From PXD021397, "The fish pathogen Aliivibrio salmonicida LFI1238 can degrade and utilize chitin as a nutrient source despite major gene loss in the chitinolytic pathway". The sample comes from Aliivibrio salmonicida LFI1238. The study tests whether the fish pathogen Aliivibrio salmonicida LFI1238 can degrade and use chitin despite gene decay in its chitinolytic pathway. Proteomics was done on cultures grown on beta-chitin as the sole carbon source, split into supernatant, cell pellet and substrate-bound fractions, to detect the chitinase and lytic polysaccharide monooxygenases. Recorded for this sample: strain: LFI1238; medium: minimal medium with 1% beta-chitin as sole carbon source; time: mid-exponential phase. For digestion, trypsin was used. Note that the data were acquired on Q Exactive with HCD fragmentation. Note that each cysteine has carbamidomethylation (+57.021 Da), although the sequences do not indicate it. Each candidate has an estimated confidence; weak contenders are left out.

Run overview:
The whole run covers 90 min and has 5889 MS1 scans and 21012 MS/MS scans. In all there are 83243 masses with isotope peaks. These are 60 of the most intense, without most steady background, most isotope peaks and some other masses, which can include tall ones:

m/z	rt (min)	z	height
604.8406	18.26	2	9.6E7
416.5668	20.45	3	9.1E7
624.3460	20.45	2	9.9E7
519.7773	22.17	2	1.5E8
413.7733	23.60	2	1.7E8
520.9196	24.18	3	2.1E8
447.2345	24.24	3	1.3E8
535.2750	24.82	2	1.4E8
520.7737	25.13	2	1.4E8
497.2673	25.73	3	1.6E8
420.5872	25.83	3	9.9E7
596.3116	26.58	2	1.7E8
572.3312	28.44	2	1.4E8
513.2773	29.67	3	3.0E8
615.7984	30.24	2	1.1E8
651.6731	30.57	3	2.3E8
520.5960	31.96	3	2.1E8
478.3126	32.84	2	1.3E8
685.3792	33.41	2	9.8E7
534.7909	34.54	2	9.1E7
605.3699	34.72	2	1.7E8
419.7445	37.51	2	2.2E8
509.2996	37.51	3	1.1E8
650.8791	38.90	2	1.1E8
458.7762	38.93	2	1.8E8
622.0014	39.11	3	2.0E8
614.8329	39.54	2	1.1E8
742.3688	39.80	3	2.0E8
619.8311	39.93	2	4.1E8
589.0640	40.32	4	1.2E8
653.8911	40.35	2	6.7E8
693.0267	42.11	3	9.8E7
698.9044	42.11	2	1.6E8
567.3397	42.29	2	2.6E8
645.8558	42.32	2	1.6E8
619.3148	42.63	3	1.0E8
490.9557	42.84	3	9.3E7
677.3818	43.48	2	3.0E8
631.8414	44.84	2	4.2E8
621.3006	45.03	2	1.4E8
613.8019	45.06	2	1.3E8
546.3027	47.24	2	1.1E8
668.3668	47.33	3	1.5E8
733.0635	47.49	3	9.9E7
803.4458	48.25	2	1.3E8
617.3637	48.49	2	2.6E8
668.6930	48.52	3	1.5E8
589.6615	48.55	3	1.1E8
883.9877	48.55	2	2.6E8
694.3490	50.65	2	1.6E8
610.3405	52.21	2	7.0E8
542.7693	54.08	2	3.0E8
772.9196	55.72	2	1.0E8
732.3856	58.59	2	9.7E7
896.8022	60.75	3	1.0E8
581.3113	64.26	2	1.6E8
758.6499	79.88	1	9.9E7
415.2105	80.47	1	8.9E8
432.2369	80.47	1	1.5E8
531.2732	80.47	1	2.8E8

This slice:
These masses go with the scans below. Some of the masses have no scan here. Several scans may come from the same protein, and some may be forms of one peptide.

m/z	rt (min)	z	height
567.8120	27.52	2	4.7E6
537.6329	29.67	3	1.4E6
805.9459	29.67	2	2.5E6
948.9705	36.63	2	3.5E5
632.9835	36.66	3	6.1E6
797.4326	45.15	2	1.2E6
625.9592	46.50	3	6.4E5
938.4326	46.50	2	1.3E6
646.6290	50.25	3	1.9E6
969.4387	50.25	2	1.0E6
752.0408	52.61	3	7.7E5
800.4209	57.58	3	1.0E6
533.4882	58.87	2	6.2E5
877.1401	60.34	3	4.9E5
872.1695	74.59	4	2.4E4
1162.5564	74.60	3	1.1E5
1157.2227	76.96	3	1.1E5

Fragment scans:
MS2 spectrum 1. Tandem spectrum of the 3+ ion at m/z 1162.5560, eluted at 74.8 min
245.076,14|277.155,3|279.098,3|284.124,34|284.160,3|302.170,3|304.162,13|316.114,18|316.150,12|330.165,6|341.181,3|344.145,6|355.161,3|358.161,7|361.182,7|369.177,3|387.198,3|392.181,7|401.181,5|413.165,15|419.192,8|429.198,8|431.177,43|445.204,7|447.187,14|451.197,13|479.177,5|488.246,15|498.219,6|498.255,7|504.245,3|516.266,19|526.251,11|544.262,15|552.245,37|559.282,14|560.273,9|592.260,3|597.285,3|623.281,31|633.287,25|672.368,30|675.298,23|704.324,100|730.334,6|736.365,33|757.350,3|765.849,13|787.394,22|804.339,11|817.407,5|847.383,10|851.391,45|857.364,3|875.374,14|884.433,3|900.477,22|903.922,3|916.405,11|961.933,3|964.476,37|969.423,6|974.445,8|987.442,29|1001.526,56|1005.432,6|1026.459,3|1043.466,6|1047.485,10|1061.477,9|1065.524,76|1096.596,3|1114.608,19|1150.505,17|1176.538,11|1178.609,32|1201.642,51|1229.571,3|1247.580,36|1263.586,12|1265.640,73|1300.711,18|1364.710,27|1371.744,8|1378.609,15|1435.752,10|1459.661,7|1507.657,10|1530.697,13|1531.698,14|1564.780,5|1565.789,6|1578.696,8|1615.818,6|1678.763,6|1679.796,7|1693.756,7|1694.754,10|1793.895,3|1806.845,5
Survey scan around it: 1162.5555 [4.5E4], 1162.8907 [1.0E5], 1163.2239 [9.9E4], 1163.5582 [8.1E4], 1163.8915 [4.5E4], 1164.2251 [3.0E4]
Proposed sequence: SIDDIPKDYEAPDAYLDEAVSITIDLATM(+15.99)ER
P(correct): 0.99
Other possibilities: none found
From: Tail-specific protease (prc, B6ELC6)
Identified fragments: internal-DE = 245.076; internal-YL = 277.155; internal-DY = 279.098; internal-APD = 284.124; internal-SIT-H2O = 284.160; internal-SIT = 302.170; y(2) = 304.162; internal-DEA = 316.114; b(3) = 316.150; internal-TID = 330.165; internal-PKD = 341.181; internal-IDD = 344.145; internal-APDA = 355.161; internal-LDE = 358.161; y(3)-CH4SO = 387.198; internal-YLD = 392.181; b(4)-H2O = 413.165; internal-LDEA = 429.198; b(4) = 431.177; internal-PDAY = 447.187; y(3) = 451.197; internal-DYEA = 479.177; y(4)-CH4SO = 488.246; internal-PKDY = 504.245; a(5) = 516.266; b(5)-H2O = 526.251; b(5) = 544.262; y(4) = 552.245; y(5)-CH4SO = 559.282; internal-PDAYL = 560.273; y(5) = 623.281; internal-PKDYE = 633.287; y(6)-CH4SO = 672.368; internal-PDAYLD = 675.298; internal-PKDYEA = 704.324; b(13)++ = 730.334; y(6) = 736.365; b(14)++ = 765.849; y(7)-CH4SO = 787.394; b(15)++ = 847.383; y(7) = 851.391; b(8) = 884.433; y(8)-CH4SO = 900.477; b(16)++ = 903.922; y(8) = 964.476; y(9)-CH4SO = 1001.526; b(19)++ = 1061.477; y(9) = 1065.524; y(10)-CH4SO = 1114.608; b(10) = 1176.538; y(10) = 1178.609; y(11)-CH4SO = 1201.642; b(11)-H2O = 1229.571; b(11) = 1247.580; y(11) = 1265.640; y(12)-CH4SO = 1300.711; y(12) = 1364.710; y(13)-CH4SO = 1371.744; y(13) = 1435.752; b(13) = 1459.661; b(14) = 1530.697; b(14) iso1 = 1531.698; y(14) = 1564.780; y(14) iso1 = 1565.789; y(15)-CH4SO = 1615.818; b(15) = 1693.756; b(15) iso1 = 1694.754; b(16) = 1806.845

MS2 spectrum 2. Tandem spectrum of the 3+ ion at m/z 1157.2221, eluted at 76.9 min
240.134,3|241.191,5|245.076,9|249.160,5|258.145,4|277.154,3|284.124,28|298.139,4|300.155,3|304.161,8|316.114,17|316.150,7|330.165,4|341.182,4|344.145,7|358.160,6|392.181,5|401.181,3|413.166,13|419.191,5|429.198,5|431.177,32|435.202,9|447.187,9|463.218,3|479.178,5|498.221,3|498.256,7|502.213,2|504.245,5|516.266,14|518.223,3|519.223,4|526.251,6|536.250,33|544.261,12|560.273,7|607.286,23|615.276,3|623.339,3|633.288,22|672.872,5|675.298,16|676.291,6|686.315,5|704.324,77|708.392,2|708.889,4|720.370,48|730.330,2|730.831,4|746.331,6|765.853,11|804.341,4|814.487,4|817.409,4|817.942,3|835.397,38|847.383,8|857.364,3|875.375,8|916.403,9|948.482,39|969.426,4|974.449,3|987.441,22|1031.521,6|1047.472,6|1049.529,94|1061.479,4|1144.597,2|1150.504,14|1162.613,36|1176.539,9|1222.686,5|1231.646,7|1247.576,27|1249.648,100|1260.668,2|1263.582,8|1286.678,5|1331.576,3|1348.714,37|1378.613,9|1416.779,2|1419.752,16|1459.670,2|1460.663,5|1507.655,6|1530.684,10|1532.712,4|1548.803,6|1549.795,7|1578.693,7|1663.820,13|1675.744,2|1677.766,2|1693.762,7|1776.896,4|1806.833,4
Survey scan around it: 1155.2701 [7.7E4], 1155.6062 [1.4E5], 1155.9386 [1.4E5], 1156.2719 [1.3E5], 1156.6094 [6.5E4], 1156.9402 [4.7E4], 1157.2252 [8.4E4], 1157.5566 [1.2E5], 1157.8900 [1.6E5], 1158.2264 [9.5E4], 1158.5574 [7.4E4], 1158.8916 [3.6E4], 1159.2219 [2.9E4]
Against scan 1, the neutral mass is about 16.00 Da lighter. Recurring here: that scan's b(13)++, b(14), b(14)++, b(15), b(15)++, b(16), b(19)++ and y(2). Moved by the same mass: that scan's y(3) to 435.202, y(4) to 536.250, y(5) to 607.286, y(6) to 720.370, y(7) to 835.397.
Proposed sequence: SIDDIPKDYEAPDAYLDEAVSITIDLATMER
P(correct): 0.99
Other possibilities: none found
From: Tail-specific protease (prc, B6ELC6)
Identified fragments: internal-AVS-H2O = 240.134; internal-DE = 245.076; internal-YL-CO = 249.160; internal-AVS = 258.145; internal-YL = 277.154; internal-APD = 284.124; b(3)-H2O = 298.139; internal-EAV = 300.155; y(2) = 304.161; internal-DEA = 316.114; b(3) = 316.150; internal-TID = 330.165; internal-PKD = 341.182; internal-IDD = 344.145; internal-LDE = 358.160; internal-YLD = 392.181; b(4)-H2O = 413.166; internal-LDEA = 429.198; b(4) = 431.177; y(3) = 435.202; internal-PDAY = 447.187; internal-DAYL = 463.218; internal-DYEA = 479.178; internal-PKDY = 504.245; y(9)-H2O++ = 516.266; y(4)-NH3 = 519.223; b(5)-H2O = 526.251; y(4) = 536.250; b(5) = 544.261; internal-PDAYL = 560.273; y(5) = 607.286; internal-PKDYE = 633.288; internal-PDAYLD = 675.298; internal-PKDYEA = 704.324; y(6) = 720.370; b(13)++ = 730.330; b(14)++ = 765.853; y(7) = 835.397; b(15)++ = 847.383; y(8) = 948.482; y(9)-H2O = 1031.521; y(9) = 1049.529; b(19)++ = 1061.479; y(10)-H2O = 1144.597; y(10) = 1162.613; b(10) = 1176.539; y(11)-H2O = 1231.646; b(11) = 1247.576; y(11) = 1249.648; y(12) = 1348.714; y(13) = 1419.752; b(13) = 1459.670; b(14) = 1530.684; y(14) = 1548.803; y(14) iso1 = 1549.795; y(15) = 1663.820; b(15)-H2O = 1675.744; b(15) = 1693.762; y(16) = 1776.896; b(16) = 1806.833

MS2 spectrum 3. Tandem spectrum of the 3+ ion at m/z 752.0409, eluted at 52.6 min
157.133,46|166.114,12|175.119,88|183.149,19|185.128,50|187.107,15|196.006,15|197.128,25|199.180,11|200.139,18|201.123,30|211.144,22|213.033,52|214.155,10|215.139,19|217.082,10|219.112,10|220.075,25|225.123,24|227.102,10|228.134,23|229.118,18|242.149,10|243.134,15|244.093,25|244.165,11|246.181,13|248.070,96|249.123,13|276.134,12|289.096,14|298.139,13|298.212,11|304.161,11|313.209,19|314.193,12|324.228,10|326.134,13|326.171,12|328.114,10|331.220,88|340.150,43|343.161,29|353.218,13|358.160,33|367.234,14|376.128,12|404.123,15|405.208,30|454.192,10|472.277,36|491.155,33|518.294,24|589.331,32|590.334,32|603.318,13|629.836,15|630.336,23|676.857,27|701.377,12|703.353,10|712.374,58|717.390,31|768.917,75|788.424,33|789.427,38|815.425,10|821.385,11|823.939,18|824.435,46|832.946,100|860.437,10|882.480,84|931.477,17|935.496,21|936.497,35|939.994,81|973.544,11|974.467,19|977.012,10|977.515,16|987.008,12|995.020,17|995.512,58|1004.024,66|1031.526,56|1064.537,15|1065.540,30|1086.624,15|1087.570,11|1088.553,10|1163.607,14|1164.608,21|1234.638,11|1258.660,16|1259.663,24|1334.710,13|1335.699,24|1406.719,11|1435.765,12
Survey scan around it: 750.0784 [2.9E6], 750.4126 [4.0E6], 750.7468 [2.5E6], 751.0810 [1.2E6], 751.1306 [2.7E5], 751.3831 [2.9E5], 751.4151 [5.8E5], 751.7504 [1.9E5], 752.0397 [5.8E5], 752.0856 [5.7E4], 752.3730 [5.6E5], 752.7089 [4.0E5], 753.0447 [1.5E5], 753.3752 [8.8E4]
Proposed sequence: SCQDVQLATFLNGFINDRR
P(correct): 0.99
Other possibilities: none found
From: DUF1456 domain-containing protein (VSAL_I1323, B6EKC4)
Identified fragments: internal-LA-CO = 157.133; y(2)++ = 166.114; y(1) = 175.119; internal-LA = 185.128; internal-VQ-CO = 200.139; internal-QL-CO = 214.155; a(2) = 220.075; internal-VQ = 228.134; internal-QL = 242.149; internal-QD = 244.093; b(2) = 248.070; internal-TF = 249.123; internal-CQ = 289.096; y(2)-H2O = 313.209; y(2)-NH3 = 314.193; y(2) = 331.220; internal-QDV = 343.161; b(3) = 376.128; internal-CQD = 404.123; b(4) = 491.155; y(11)++ = 676.857; y(12)++ = 712.374; y(13)++ = 768.917; y(14)-H2O++ = 823.939; y(14)-NH3++ = 824.435; y(14)++ = 832.946; y(7)-NH3 = 860.437; y(15)++ = 882.480; y(16)-NH3++ = 931.477; y(16)++ = 939.994; y(17)-H2O++ = 995.020; y(17)-NH3++ = 995.512; y(17)++ = 1004.024; y(9)-NH3 = 1087.570; y(10)-NH3 = 1234.638; y(12)-NH3 = 1406.719
Likely co-fragmented peptide: ELDIPLSMMPEVK (2+), giving b(2) = 243.134; y(2) = 246.181; b(3) = 358.160; y(4) = 472.277; y(5) = 603.318; y(7) = 821.385; y(9) = 1031.526

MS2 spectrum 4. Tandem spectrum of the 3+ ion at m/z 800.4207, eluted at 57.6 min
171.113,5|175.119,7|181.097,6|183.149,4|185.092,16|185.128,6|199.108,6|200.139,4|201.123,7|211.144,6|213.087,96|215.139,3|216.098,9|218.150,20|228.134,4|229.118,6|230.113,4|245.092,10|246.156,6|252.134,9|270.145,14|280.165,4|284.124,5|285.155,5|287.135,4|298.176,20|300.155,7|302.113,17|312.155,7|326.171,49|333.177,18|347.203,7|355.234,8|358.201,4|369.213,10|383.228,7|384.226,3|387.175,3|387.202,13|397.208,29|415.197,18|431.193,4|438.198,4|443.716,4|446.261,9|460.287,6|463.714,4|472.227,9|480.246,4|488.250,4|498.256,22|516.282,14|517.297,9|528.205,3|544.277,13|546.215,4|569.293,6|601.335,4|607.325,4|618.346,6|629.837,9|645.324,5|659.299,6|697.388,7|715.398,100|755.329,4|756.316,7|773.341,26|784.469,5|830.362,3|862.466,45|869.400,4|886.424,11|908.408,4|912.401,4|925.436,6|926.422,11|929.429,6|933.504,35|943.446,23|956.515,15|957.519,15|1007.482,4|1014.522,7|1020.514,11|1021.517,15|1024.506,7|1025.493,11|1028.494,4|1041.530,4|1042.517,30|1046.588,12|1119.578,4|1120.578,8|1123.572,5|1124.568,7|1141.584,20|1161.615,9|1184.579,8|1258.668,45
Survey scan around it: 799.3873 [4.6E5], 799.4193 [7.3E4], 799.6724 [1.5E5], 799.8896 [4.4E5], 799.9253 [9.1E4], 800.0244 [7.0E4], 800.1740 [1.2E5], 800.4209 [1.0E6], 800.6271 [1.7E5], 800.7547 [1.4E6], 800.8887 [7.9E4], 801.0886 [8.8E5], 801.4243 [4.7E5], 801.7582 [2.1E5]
Proposed sequence: IN(+0.98)GGSTQNLGVVPDIAFPTAIDAK
P(correct): 0.65
Other possibilities: INGGSTQ(+0.98)NLGVVPDIAFPTAIDAK (confidence 0.25)
From: Tail-specific protease (prc, B6ELC6)
Identified fragments, assuming the first: internal-LG = 171.113; internal-PT-H2O = 181.097; internal-PD-CO = 185.092; internal-IA = 185.128; internal-PT = 199.108; y(2)-H2O = 200.139; a(2) = 201.123; internal-PD = 213.087; y(2) = 218.150; internal-NL = 228.134; b(2) = 229.118; internal-TQ = 230.113; internal-PTA-H2O = 252.134; internal-PTA = 270.145; internal-NLG = 285.155; internal-DIA = 300.155; internal-VPD = 312.155; internal-PDI = 326.171; y(3) = 333.177; y(7)++ = 358.201; internal-PTAI = 383.228; internal-NLGV = 384.226; internal-PDIA = 397.208; y(4) = 446.261; internal-PTAID = 498.256; y(5) = 517.297; internal-PDIAF = 544.277; internal-PTAIDA = 569.293; y(6) = 618.346; y(12)++ = 629.837; b(7) = 659.299; y(7)-H2O = 697.388; y(7) = 715.398; b(8)-H2O = 755.329; b(8)-NH3 = 756.316; b(8) = 773.341; y(8) = 862.466; b(9)-NH3 = 869.400; b(9) = 886.424; b(10)-H2O = 925.436; b(10)-NH3 = 926.422; y(9) = 933.504; b(10) = 943.446; a(11) = 1014.522; b(11)-H2O = 1024.506; b(11)-NH3 = 1025.493; b(11) = 1042.517; y(10) = 1046.588; b(12)-H2O = 1123.572; b(12)-H2O iso1 = 1124.568; b(12) = 1141.584; y(11) = 1161.615; y(12) = 1258.668

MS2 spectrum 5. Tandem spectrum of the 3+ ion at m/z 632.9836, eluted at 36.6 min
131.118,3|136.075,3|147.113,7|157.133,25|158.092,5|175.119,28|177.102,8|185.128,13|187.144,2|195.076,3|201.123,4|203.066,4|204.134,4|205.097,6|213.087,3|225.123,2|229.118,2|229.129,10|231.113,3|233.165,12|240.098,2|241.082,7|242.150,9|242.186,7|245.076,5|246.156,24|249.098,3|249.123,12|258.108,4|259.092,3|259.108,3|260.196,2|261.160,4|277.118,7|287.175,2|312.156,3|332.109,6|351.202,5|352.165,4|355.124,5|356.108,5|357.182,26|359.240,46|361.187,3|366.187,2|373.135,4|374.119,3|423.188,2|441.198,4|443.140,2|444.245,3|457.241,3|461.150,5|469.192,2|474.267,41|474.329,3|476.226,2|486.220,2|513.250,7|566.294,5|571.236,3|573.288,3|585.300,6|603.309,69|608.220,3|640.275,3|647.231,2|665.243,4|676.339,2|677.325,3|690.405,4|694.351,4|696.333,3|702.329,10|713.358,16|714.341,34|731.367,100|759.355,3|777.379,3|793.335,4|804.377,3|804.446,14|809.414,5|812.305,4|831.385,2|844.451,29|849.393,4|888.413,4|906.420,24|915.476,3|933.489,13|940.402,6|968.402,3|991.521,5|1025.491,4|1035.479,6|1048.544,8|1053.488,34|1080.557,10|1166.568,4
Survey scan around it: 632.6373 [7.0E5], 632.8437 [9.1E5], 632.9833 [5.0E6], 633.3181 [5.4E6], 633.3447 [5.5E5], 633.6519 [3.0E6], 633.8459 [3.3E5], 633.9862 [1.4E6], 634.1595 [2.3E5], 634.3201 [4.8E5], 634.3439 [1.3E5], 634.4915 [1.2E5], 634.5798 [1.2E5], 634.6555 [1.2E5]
Proposed sequence: IKSDEEFGFIQEDIAR
P(correct): 0.99
Other possibilities: none found
From: Tail-specific protease (prc, B6ELC6)
Identified fragments: internal-IA-CO = 157.133; y(1)-NH3 = 158.092; y(1) = 175.119; internal-FG-CO = 177.102; internal-IA = 185.128; internal-DI-CO = 201.123; internal-SD = 203.066; internal-FG = 205.097; internal-DI = 229.118; y(2)-NH3 = 229.129; internal-FI-CO = 233.165; internal-QE-H2O = 240.098; internal-EE-H2O = 241.082; internal-IQ = 242.150; b(2) = 242.186; internal-DE = 245.076; y(2) = 246.156; internal-EF-CO = 249.123; internal-QE = 258.108; internal-EE = 259.092; internal-EF-H2O = 259.108; internal-FI = 261.160; internal-EF = 277.118; internal-SDE = 332.109; internal-FGF = 352.165; internal-QED-H2O = 355.124; internal-DEE-H2O = 356.108; y(6)-H2O++ = 357.182; y(3) = 359.240; y(6)++ = 366.187; internal-QED = 373.135; internal-DEE = 374.119; b(4) = 444.245; y(4)-NH3 = 457.241; internal-SDEE = 461.150; y(4) = 474.267; internal-IQED = 486.220; b(5) = 573.288; y(5)-H2O = 585.300; y(5) = 603.309; b(6) = 702.329; y(6)-H2O = 713.358; y(6)-NH3 = 714.341; y(6) = 731.367; b(7)-H2O = 831.385; y(7) = 844.451; b(7) = 849.393; b(8)-H2O = 888.413; b(8) = 906.420; y(8) = 991.521; a(9) = 1025.491; b(9)-H2O = 1035.479; y(9) = 1048.544; b(9) = 1053.488; b(10) = 1166.568

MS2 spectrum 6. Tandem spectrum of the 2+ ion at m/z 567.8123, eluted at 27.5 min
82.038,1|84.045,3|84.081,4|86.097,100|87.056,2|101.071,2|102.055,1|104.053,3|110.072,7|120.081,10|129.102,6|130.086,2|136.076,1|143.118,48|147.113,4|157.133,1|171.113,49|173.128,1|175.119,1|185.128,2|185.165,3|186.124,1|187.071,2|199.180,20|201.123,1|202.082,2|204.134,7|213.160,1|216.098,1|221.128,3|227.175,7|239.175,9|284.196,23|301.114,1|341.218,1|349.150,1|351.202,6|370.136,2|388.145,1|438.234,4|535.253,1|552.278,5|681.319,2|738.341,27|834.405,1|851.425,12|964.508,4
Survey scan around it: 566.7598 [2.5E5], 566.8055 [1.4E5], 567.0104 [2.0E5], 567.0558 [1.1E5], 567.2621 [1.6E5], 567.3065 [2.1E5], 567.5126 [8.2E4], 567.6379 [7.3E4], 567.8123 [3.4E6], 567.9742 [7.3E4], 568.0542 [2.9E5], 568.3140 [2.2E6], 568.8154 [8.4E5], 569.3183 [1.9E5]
Proposed sequence: AVILGENSFGK
P(correct): 0.99
Other possibilities: none found
From: Tail-specific protease (prc, B6ELC6)
Identified fragments: immonium E-H2O = 84.045; immonium K-NH3 = 84.081; immonium L/I = 86.097; immonium N = 87.056; immonium E = 102.055; immonium F = 120.081; y(1)-H2O = 129.102; y(1)-NH3 = 130.086; a(2) = 143.118; y(1) = 147.113; b(2) = 171.113; internal-VI-CO = 185.165; y(2)-H2O = 186.124; internal-GE = 187.071; internal-IL-CO = 199.180; internal-NS = 202.082; y(2) = 204.134; internal-VI = 213.160; internal-IL = 227.175; b(3) = 284.196; internal-GEN = 301.114; internal-NSF = 349.150; y(3) = 351.202; internal-GENS = 388.145; y(4) = 438.234; y(5)-NH3 = 535.253; y(5) = 552.278; y(6) = 681.319; y(7) = 738.341; y(8)-NH3 = 834.405; y(8) = 851.425; y(9) = 964.508

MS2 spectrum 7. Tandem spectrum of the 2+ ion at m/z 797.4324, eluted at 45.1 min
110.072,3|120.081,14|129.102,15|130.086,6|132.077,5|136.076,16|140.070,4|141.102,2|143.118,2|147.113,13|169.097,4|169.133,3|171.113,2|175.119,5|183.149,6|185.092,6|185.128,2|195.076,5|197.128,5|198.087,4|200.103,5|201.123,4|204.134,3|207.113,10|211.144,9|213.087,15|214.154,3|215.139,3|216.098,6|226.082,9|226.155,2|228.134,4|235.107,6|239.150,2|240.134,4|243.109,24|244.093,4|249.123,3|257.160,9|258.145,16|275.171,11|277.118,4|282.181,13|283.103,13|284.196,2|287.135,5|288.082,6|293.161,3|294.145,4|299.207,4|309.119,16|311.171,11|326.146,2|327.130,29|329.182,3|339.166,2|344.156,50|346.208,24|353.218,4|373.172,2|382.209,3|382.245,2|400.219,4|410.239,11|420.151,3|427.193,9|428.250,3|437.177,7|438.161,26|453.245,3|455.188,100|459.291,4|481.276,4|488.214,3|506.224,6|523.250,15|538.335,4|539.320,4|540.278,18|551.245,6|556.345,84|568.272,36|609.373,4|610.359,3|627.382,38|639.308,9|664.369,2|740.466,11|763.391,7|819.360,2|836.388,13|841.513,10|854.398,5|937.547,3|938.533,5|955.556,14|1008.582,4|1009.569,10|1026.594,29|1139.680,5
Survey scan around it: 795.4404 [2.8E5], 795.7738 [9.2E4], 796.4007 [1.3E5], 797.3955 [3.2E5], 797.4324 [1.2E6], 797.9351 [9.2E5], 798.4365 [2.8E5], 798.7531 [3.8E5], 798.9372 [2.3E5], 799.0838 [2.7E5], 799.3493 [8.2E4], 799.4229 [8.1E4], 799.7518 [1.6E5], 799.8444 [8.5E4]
Proposed sequence: (-17.03)-QTNQIANTIAPLAQK
P(correct): 0.99
Other possibilities: none found
From: Tail-specific protease (prc, B6ELC6)
Identified fragments: y(1)-H2O = 129.102; y(1)-NH3 = 130.086; internal-AP-CO = 141.102; y(1) = 147.113; internal-AP = 169.097; internal-PL-CO = 183.149; a(2) = 185.092; internal-IA = 185.128; b(2)-H2O = 195.076; internal-TI-H2O = 197.128; internal-TN-H2O = 198.087; internal-AQ = 200.103; internal-PL = 211.144; b(2) = 213.087; internal-TI = 215.139; internal-TN = 216.098; internal-NQ = 243.109; y(2)-H2O = 257.160; y(2)-NH3 = 258.145; y(2) = 275.171; internal-IAP = 282.181; internal-ANT = 287.135; b(3)-H2O = 309.119; internal-TNQ-H2O = 326.146; b(3) = 327.130; y(3)-NH3 = 329.182; internal-TNQ = 344.156; y(3) = 346.208; internal-APLA = 353.218; internal-IANT = 400.219; internal-PLAQ = 410.239; a(4) = 427.193; b(4)-H2O = 437.177; b(4)-NH3 = 438.161; b(4) = 455.188; y(4) = 459.291; y(5)-NH3 = 539.320; a(5) = 540.278; b(5)-NH3 = 551.245; y(5) = 556.345; b(5) = 568.272; y(6)-NH3 = 610.359; y(6) = 627.382; b(6) = 639.308; y(7) = 740.466; b(8)-H2O = 836.388; y(8) = 841.513; b(8) = 854.398; y(9)-H2O = 937.547; y(9)-NH3 = 938.533; y(9) = 955.556; y(10)-H2O = 1008.582; y(10)-NH3 = 1009.569; y(10) = 1026.594; y(11) = 1139.680

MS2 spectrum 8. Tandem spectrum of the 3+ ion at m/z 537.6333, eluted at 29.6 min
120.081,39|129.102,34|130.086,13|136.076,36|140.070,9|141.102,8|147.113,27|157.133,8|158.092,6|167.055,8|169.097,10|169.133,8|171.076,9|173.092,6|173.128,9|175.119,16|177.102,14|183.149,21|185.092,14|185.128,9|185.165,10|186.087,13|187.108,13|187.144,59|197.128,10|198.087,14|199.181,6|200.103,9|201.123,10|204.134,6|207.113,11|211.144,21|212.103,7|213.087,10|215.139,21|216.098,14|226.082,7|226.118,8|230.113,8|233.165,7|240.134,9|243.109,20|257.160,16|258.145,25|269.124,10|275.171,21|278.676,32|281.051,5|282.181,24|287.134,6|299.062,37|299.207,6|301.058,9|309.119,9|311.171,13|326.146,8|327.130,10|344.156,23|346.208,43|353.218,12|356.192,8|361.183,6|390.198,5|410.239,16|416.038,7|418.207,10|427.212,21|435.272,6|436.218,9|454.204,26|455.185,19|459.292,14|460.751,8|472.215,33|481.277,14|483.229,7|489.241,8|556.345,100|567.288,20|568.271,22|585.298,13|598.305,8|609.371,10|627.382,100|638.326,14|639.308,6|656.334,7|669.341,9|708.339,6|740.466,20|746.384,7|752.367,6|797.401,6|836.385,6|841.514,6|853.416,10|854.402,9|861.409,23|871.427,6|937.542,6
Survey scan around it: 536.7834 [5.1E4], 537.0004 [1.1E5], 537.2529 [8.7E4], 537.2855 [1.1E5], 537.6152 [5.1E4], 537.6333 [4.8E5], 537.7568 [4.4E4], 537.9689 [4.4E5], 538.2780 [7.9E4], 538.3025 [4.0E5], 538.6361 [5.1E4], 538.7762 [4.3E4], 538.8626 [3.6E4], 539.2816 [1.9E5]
Compared with scan 7, the neutral mass is about 17.03 Da heavier. Recurring here: that scan's y(1), y(2), y(3), y(4), y(5), y(6), y(7) and y(8). Shifted by that mass: scan 7's b(2) to 230.113, b(3) to 344.156, b(4) to 472.215, b(5) to 585.298, b(6) to 656.334.
Proposed sequence: QTNQIANTIAPLAQK
P(correct): 0.99
Other possibilities: none found
From: Tail-specific protease (prc, B6ELC6)
Identified fragments: y(1)-H2O = 129.102; y(1)-NH3 = 130.086; internal-AP-CO = 141.102; y(1) = 147.113; internal-IA-CO = 157.133; internal-AN-CO = 158.092; internal-AP = 169.097; internal-PL-CO = 183.149; internal-IA = 185.128; internal-AN = 186.087; internal-TI-CO = 187.144; internal-TI-H2O = 197.128; internal-TN-H2O = 198.087; internal-AQ = 200.103; internal-PL = 211.144; b(2)-H2O = 212.103; b(2)-NH3 = 213.087; internal-TI = 215.139; internal-TN = 216.098; b(2) = 230.113; internal-NQ = 243.109; y(2)-H2O = 257.160; y(2)-NH3 = 258.145; internal-ANT-H2O = 269.124; y(2) = 275.171; y(5)++ = 278.676; internal-IAP = 282.181; internal-ANT = 287.134; b(3)-H2O = 326.146; b(3)-NH3 = 327.130; b(3) = 344.156; y(3) = 346.208; internal-APLA = 353.218; internal-NQI = 356.192; internal-PLAQ = 410.239; b(4)-H2O = 454.204; b(4)-NH3 = 455.185; y(4) = 459.292; b(4) = 472.215; y(5) = 556.345; b(5)-H2O = 567.288; b(5)-NH3 = 568.271; b(5) = 585.298; y(6) = 627.382; b(6)-H2O = 638.326; b(6)-NH3 = 639.308; b(6) = 656.334; y(7) = 740.466; b(7)-H2O = 752.367; y(8) = 841.514; b(8)-H2O = 853.416; b(8)-NH3 = 854.402; b(8) = 871.427; y(9)-H2O = 937.542

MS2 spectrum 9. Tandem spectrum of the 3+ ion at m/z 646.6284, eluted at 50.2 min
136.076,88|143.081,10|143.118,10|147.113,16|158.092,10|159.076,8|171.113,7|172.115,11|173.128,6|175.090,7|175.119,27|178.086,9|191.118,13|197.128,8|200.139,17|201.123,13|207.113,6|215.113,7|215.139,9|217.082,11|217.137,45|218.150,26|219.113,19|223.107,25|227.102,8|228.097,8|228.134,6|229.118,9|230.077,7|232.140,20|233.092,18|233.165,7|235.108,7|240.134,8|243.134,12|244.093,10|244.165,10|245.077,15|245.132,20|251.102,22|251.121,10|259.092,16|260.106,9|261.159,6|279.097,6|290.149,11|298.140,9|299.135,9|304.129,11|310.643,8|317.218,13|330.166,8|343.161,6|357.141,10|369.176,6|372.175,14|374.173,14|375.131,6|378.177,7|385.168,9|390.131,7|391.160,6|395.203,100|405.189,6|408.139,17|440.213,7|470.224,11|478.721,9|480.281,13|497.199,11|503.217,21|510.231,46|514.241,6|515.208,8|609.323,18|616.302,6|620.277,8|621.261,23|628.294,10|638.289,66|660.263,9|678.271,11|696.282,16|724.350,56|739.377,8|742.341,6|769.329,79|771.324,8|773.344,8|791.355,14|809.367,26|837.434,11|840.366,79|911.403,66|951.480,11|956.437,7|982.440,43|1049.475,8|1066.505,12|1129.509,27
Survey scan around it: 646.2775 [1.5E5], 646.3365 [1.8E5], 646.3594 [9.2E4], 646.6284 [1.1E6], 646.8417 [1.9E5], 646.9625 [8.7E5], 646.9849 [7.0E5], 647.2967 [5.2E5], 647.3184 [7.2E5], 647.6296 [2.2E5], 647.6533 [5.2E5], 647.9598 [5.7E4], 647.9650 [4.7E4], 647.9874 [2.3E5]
Proposed sequence: YSASASEIFAAAMQDYGR
P(correct): 0.99
Other possibilities: none found
From: Tail-specific protease (prc, B6ELC6)
Identified fragments: immonium Y = 136.076; internal-AA = 143.081; y(1)-NH3 = 158.092; internal-SA = 159.076; y(1) = 175.119; internal-FA-CO = 191.118; y(2)-NH3 = 215.113; internal-EI-CO = 215.139; internal-SE = 217.082; internal-FA = 219.113; a(2) = 223.107; y(2) = 232.140; b(2)-H2O = 233.092; internal-IF-CO = 233.165; internal-EI = 243.134; internal-QD = 244.093; b(2) = 251.102; internal-MQ = 260.106; internal-IF = 261.159; internal-DY = 279.097; internal-FAA = 290.149; b(3)-H2O = 304.129; y(5)-H2O++ = 310.643; internal-SEI = 330.166; internal-MQD = 375.131; y(3)-NH3 = 378.177; y(6)++ = 385.168; b(4)-H2O = 391.160; y(3) = 395.203; y(4) = 510.231; y(5)-H2O = 620.277; y(5)-NH3 = 621.261; y(5) = 638.289; b(7)-H2O = 678.271; b(7) = 696.282; y(6) = 769.329; b(8)-H2O = 791.355; b(8) = 809.367; y(7) = 840.366; y(8) = 911.403; b(9) = 956.437; y(9) = 982.440; y(10) = 1129.509
Likely co-fragmented peptide: MLEEIGSLDNIDEYVAK (3+), giving y(1) = 147.113; y(2) = 218.150; b(2) = 245.132; y(3) = 317.218; b(3) = 374.173; y(4) = 480.281; b(4) = 503.217; y(5) = 609.323; b(5) = 616.302; y(6) = 724.350; y(7) = 837.434; y(8) = 951.480; y(9) = 1066.505

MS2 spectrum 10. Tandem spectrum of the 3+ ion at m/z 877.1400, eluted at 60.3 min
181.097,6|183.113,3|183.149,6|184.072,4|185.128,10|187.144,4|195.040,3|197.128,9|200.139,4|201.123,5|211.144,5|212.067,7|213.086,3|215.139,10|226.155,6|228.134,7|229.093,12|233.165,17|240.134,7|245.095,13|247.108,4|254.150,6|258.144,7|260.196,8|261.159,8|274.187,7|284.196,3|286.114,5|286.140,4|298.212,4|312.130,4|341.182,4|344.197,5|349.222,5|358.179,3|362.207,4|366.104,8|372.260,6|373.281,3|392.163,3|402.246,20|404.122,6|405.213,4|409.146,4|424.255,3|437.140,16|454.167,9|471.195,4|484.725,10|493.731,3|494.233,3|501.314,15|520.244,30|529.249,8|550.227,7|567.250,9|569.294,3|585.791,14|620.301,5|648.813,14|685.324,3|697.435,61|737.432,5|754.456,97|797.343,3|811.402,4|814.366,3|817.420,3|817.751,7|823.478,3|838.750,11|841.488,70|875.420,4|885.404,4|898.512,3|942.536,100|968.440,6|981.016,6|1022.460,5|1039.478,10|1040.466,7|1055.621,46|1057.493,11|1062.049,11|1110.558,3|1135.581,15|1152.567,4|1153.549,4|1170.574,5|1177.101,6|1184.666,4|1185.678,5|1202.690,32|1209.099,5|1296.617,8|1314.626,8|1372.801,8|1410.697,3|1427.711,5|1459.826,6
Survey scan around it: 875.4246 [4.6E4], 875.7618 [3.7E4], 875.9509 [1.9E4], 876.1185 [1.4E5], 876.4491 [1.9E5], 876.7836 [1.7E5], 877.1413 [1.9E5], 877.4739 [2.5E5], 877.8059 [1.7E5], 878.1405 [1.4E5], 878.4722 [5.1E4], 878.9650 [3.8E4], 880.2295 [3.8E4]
Proposed sequence: NNGGGALTEATALSGLFITSGPVVQVR
P(correct): 0.99
Other possibilities: none found
From: Tail-specific protease (prc, B6ELC6)
Identified fragments: internal-LS-H2O = 183.113; internal-AL = 185.128; internal-LT-CO = 187.144; internal-PV = 197.128; internal-VQ-CO = 200.139; internal-LS = 201.123; b(2)-NH3 = 212.067; internal-LT = 215.139; internal-VQ = 228.134; b(2) = 229.093; internal-LF-CO = 233.165; internal-LSG-H2O = 240.134; internal-GPV = 254.150; internal-LSG = 258.144; internal-LF = 261.159; y(2) = 274.187; b(3) = 286.114; internal-SGPV = 341.182; internal-FIT-H2O = 344.197; y(6)++ = 349.222; internal-FIT = 362.207; y(3) = 402.246; internal-SGLF = 405.213; internal-PVVQ = 424.255; b(6)-NH3 = 454.167; b(6) = 471.195; y(4) = 501.314; b(7)-NH3 = 567.250; b(8) = 685.324; y(6) = 697.435; y(7)-NH3 = 737.432; y(7) = 754.456; b(9)-NH3 = 797.343; b(9) = 814.366; y(8)-H2O = 823.478; y(8) = 841.488; b(10) = 885.404; y(9) = 942.536; b(11)-H2O = 968.440; b(12)-H2O = 1039.478; b(12)-NH3 = 1040.466; y(10) = 1055.621; b(12) = 1057.493; b(13)-H2O = 1152.567; b(13)-NH3 = 1153.549; b(13) = 1170.574; y(11) = 1202.690; b(15)-H2O = 1296.617; b(15) = 1314.626; y(13) = 1372.801; b(16)-NH3 = 1410.697; b(16) = 1427.711; y(14) = 1459.826

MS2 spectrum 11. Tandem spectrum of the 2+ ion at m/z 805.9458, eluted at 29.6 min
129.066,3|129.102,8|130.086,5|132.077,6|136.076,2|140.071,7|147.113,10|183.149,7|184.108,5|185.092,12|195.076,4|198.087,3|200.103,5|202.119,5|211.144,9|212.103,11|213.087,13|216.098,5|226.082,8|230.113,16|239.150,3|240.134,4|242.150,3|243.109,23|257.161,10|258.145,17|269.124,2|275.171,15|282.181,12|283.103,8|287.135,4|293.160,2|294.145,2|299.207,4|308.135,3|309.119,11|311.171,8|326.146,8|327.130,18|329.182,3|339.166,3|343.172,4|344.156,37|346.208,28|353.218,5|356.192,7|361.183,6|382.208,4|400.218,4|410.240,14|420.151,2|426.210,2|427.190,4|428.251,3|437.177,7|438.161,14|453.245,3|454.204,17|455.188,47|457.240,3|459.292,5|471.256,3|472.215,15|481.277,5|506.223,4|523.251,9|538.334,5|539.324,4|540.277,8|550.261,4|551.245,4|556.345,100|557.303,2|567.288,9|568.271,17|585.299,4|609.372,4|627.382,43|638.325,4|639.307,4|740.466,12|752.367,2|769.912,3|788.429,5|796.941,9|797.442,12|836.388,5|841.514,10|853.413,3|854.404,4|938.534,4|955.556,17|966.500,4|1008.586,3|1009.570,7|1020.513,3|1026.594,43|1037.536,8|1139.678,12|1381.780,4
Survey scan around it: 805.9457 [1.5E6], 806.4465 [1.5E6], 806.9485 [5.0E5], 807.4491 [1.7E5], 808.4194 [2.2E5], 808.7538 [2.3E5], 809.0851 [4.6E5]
Same neutral mass as scan 8, in a different charge state and at about the same time. The peaks in common include scan 8's y(1), y(2), y(3), y(4), y(5), y(6), y(7) and y(8).
Proposed sequence: QTNQIANTIAPLAQK
P(correct): 0.99
Other possibilities: none found
From: Tail-specific protease (prc, B6ELC6)
Identified fragments: y(1)-H2O = 129.102; y(1)-NH3 = 130.086; y(1) = 147.113; internal-PL-CO = 183.149; internal-TN-H2O = 198.087; internal-AQ = 200.103; a(2) = 202.119; internal-PL = 211.144; b(2)-H2O = 212.103; b(2)-NH3 = 213.087; internal-TN = 216.098; b(2) = 230.113; internal-QI = 242.150; internal-NQ = 243.109; y(2)-H2O = 257.161; y(2)-NH3 = 258.145; internal-ANT-H2O = 269.124; y(2) = 275.171; internal-IAP = 282.181; internal-ANT = 287.135; b(3)-H2O = 326.146; b(3)-NH3 = 327.130; y(3)-NH3 = 329.182; b(3) = 344.156; y(3) = 346.208; internal-APLA = 353.218; internal-NQI = 356.192; internal-IANT = 400.218; internal-PLAQ = 410.240; b(4)-H2O = 454.204; b(4)-NH3 = 455.188; internal-TNQI = 457.240; y(4) = 459.292; b(4) = 472.215; y(5)-NH3 = 539.324; y(5) = 556.345; a(5) = 557.303; b(5)-H2O = 567.288; b(5)-NH3 = 568.271; b(5) = 585.299; y(6) = 627.382; b(6)-H2O = 638.325; b(6)-NH3 = 639.307; y(7) = 740.466; b(7)-H2O = 752.367; prec-H2O++ = 796.941; prec-H2O++ iso1 = 797.442; y(8) = 841.514; b(8)-H2O = 853.413; b(8)-NH3 = 854.404; y(9)-NH3 = 938.534; y(9) = 955.556; b(9)-H2O = 966.500; y(10)-H2O = 1008.586; y(10)-NH3 = 1009.570; y(10) = 1026.594; b(10)-H2O = 1037.536; y(11) = 1139.678; y(13) = 1381.780

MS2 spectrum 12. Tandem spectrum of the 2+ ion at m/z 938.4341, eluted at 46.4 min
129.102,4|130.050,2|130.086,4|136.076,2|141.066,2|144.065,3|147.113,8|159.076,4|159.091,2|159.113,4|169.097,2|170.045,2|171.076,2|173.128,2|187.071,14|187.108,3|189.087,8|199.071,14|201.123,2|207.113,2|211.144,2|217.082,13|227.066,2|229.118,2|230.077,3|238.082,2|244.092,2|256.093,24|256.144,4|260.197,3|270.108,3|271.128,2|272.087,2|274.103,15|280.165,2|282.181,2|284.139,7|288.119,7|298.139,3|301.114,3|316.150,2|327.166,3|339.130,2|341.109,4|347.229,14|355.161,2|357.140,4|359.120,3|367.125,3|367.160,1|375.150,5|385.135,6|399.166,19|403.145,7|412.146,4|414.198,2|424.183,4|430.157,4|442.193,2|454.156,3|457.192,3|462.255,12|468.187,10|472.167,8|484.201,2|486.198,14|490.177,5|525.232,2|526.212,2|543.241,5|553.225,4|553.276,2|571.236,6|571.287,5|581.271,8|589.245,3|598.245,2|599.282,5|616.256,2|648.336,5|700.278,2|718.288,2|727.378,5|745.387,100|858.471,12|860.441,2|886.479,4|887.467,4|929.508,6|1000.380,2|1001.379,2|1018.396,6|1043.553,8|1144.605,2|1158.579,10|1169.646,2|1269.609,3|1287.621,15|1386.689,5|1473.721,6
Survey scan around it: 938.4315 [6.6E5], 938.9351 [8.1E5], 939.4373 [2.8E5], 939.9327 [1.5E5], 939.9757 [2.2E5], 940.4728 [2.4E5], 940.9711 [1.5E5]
Proposed sequence: DTGESVEDNALPWDSIK
P(correct): 0.99
Other possibilities: none found
From: Tail-specific protease (prc, B6ELC6)
Identified fragments: y(1)-H2O = 129.102; y(1)-NH3 = 130.086; internal-TG-H2O = 141.066; y(1) = 147.113; internal-TG = 159.076; immonium W = 159.091; internal-SV-CO = 159.113; internal-SV-H2O = 169.097; internal-SI-CO = 173.128; internal-GE = 187.071; internal-SV = 187.108; a(2) = 189.087; b(2)-H2O = 199.071; internal-SI = 201.123; internal-LP = 211.144; b(2) = 217.082; internal-VE = 229.118; internal-DN = 230.077; b(3)-H2O = 256.093; internal-PW-CO = 256.144; y(2) = 260.197; internal-TGE-H2O = 270.108; b(3) = 274.103; internal-ALP = 282.181; internal-PW = 284.139; internal-TGE = 288.119; internal-ESV-H2O = 298.139; internal-DNA = 301.114; internal-ESV = 316.150; internal-EDN-H2O = 341.109; y(3) = 347.229; internal-EDN = 359.120; a(4) = 375.150; b(4)-H2O = 385.135; internal-PWD = 399.166; b(4) = 403.145; internal-DNAL = 414.198; internal-EDNA = 430.157; y(4) = 462.255; b(5)-H2O = 472.167; internal-PWDS = 486.198; b(5) = 490.177; b(6)-H2O = 571.236; b(6) = 589.245; internal-PWDSI = 599.282; y(5) = 648.336; b(7)-H2O = 700.278; b(7) = 718.288; y(6)-H2O = 727.378; y(6) = 745.387; y(7) = 858.471; y(8) = 929.508; b(10)-H2O = 1000.380; b(10) = 1018.396; y(9) = 1043.553; y(10) = 1158.579; y(11)-H2O = 1269.609; y(11) = 1287.621; y(12) = 1386.689; y(13) = 1473.721

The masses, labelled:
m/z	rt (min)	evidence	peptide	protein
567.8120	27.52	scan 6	AVILGENSFGK	prc
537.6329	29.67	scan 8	QTNQIANTIAPLAQK	prc
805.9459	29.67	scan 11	QTNQIANTIAPLAQK	prc
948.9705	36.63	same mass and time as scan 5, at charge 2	IKSDEEFGFIQEDIAR	prc
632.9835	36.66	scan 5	IKSDEEFGFIQEDIAR	prc
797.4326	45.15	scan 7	(-17.03)-QTNQIANTIAPLAQK	prc
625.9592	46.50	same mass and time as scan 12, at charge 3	DTGESVEDNALPWDSIK	prc
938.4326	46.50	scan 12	DTGESVEDNALPWDSIK	prc
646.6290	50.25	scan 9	YSASASEIFAAAMQDYGR	prc
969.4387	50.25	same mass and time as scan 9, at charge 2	YSASASEIFAAAMQDYGR	prc
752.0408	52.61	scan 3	SCQDVQLATFLNGFINDRR	DUF1456 domain-containing protein (B6EKC4)
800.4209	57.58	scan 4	IN(+0.98)GGSTQNLGVVPDIAFPTAIDAK (site uncertain)	prc
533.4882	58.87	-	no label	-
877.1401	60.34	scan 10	NNGGGALTEATALSGLFITSGPVVQVR	prc
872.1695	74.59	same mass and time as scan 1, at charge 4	SIDDIPKDYEAPDAYLDEAVSITIDLATM(+15.99)ER	prc
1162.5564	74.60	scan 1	SIDDIPKDYEAPDAYLDEAVSITIDLATM(+15.99)ER	prc
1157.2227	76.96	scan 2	SIDDIPKDYEAPDAYLDEAVSITIDLATMER	prc

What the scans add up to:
- Scans 1, 2, 4, 5, 6, 7, 8, 9, 10, 11 and 12: 8 peptides of Tail-specific protease (prc, B6ELC6). These scans cover residues 400-426, 455-483, 516-556, 562-576, 581-596 and 642-672 of its 672 residues.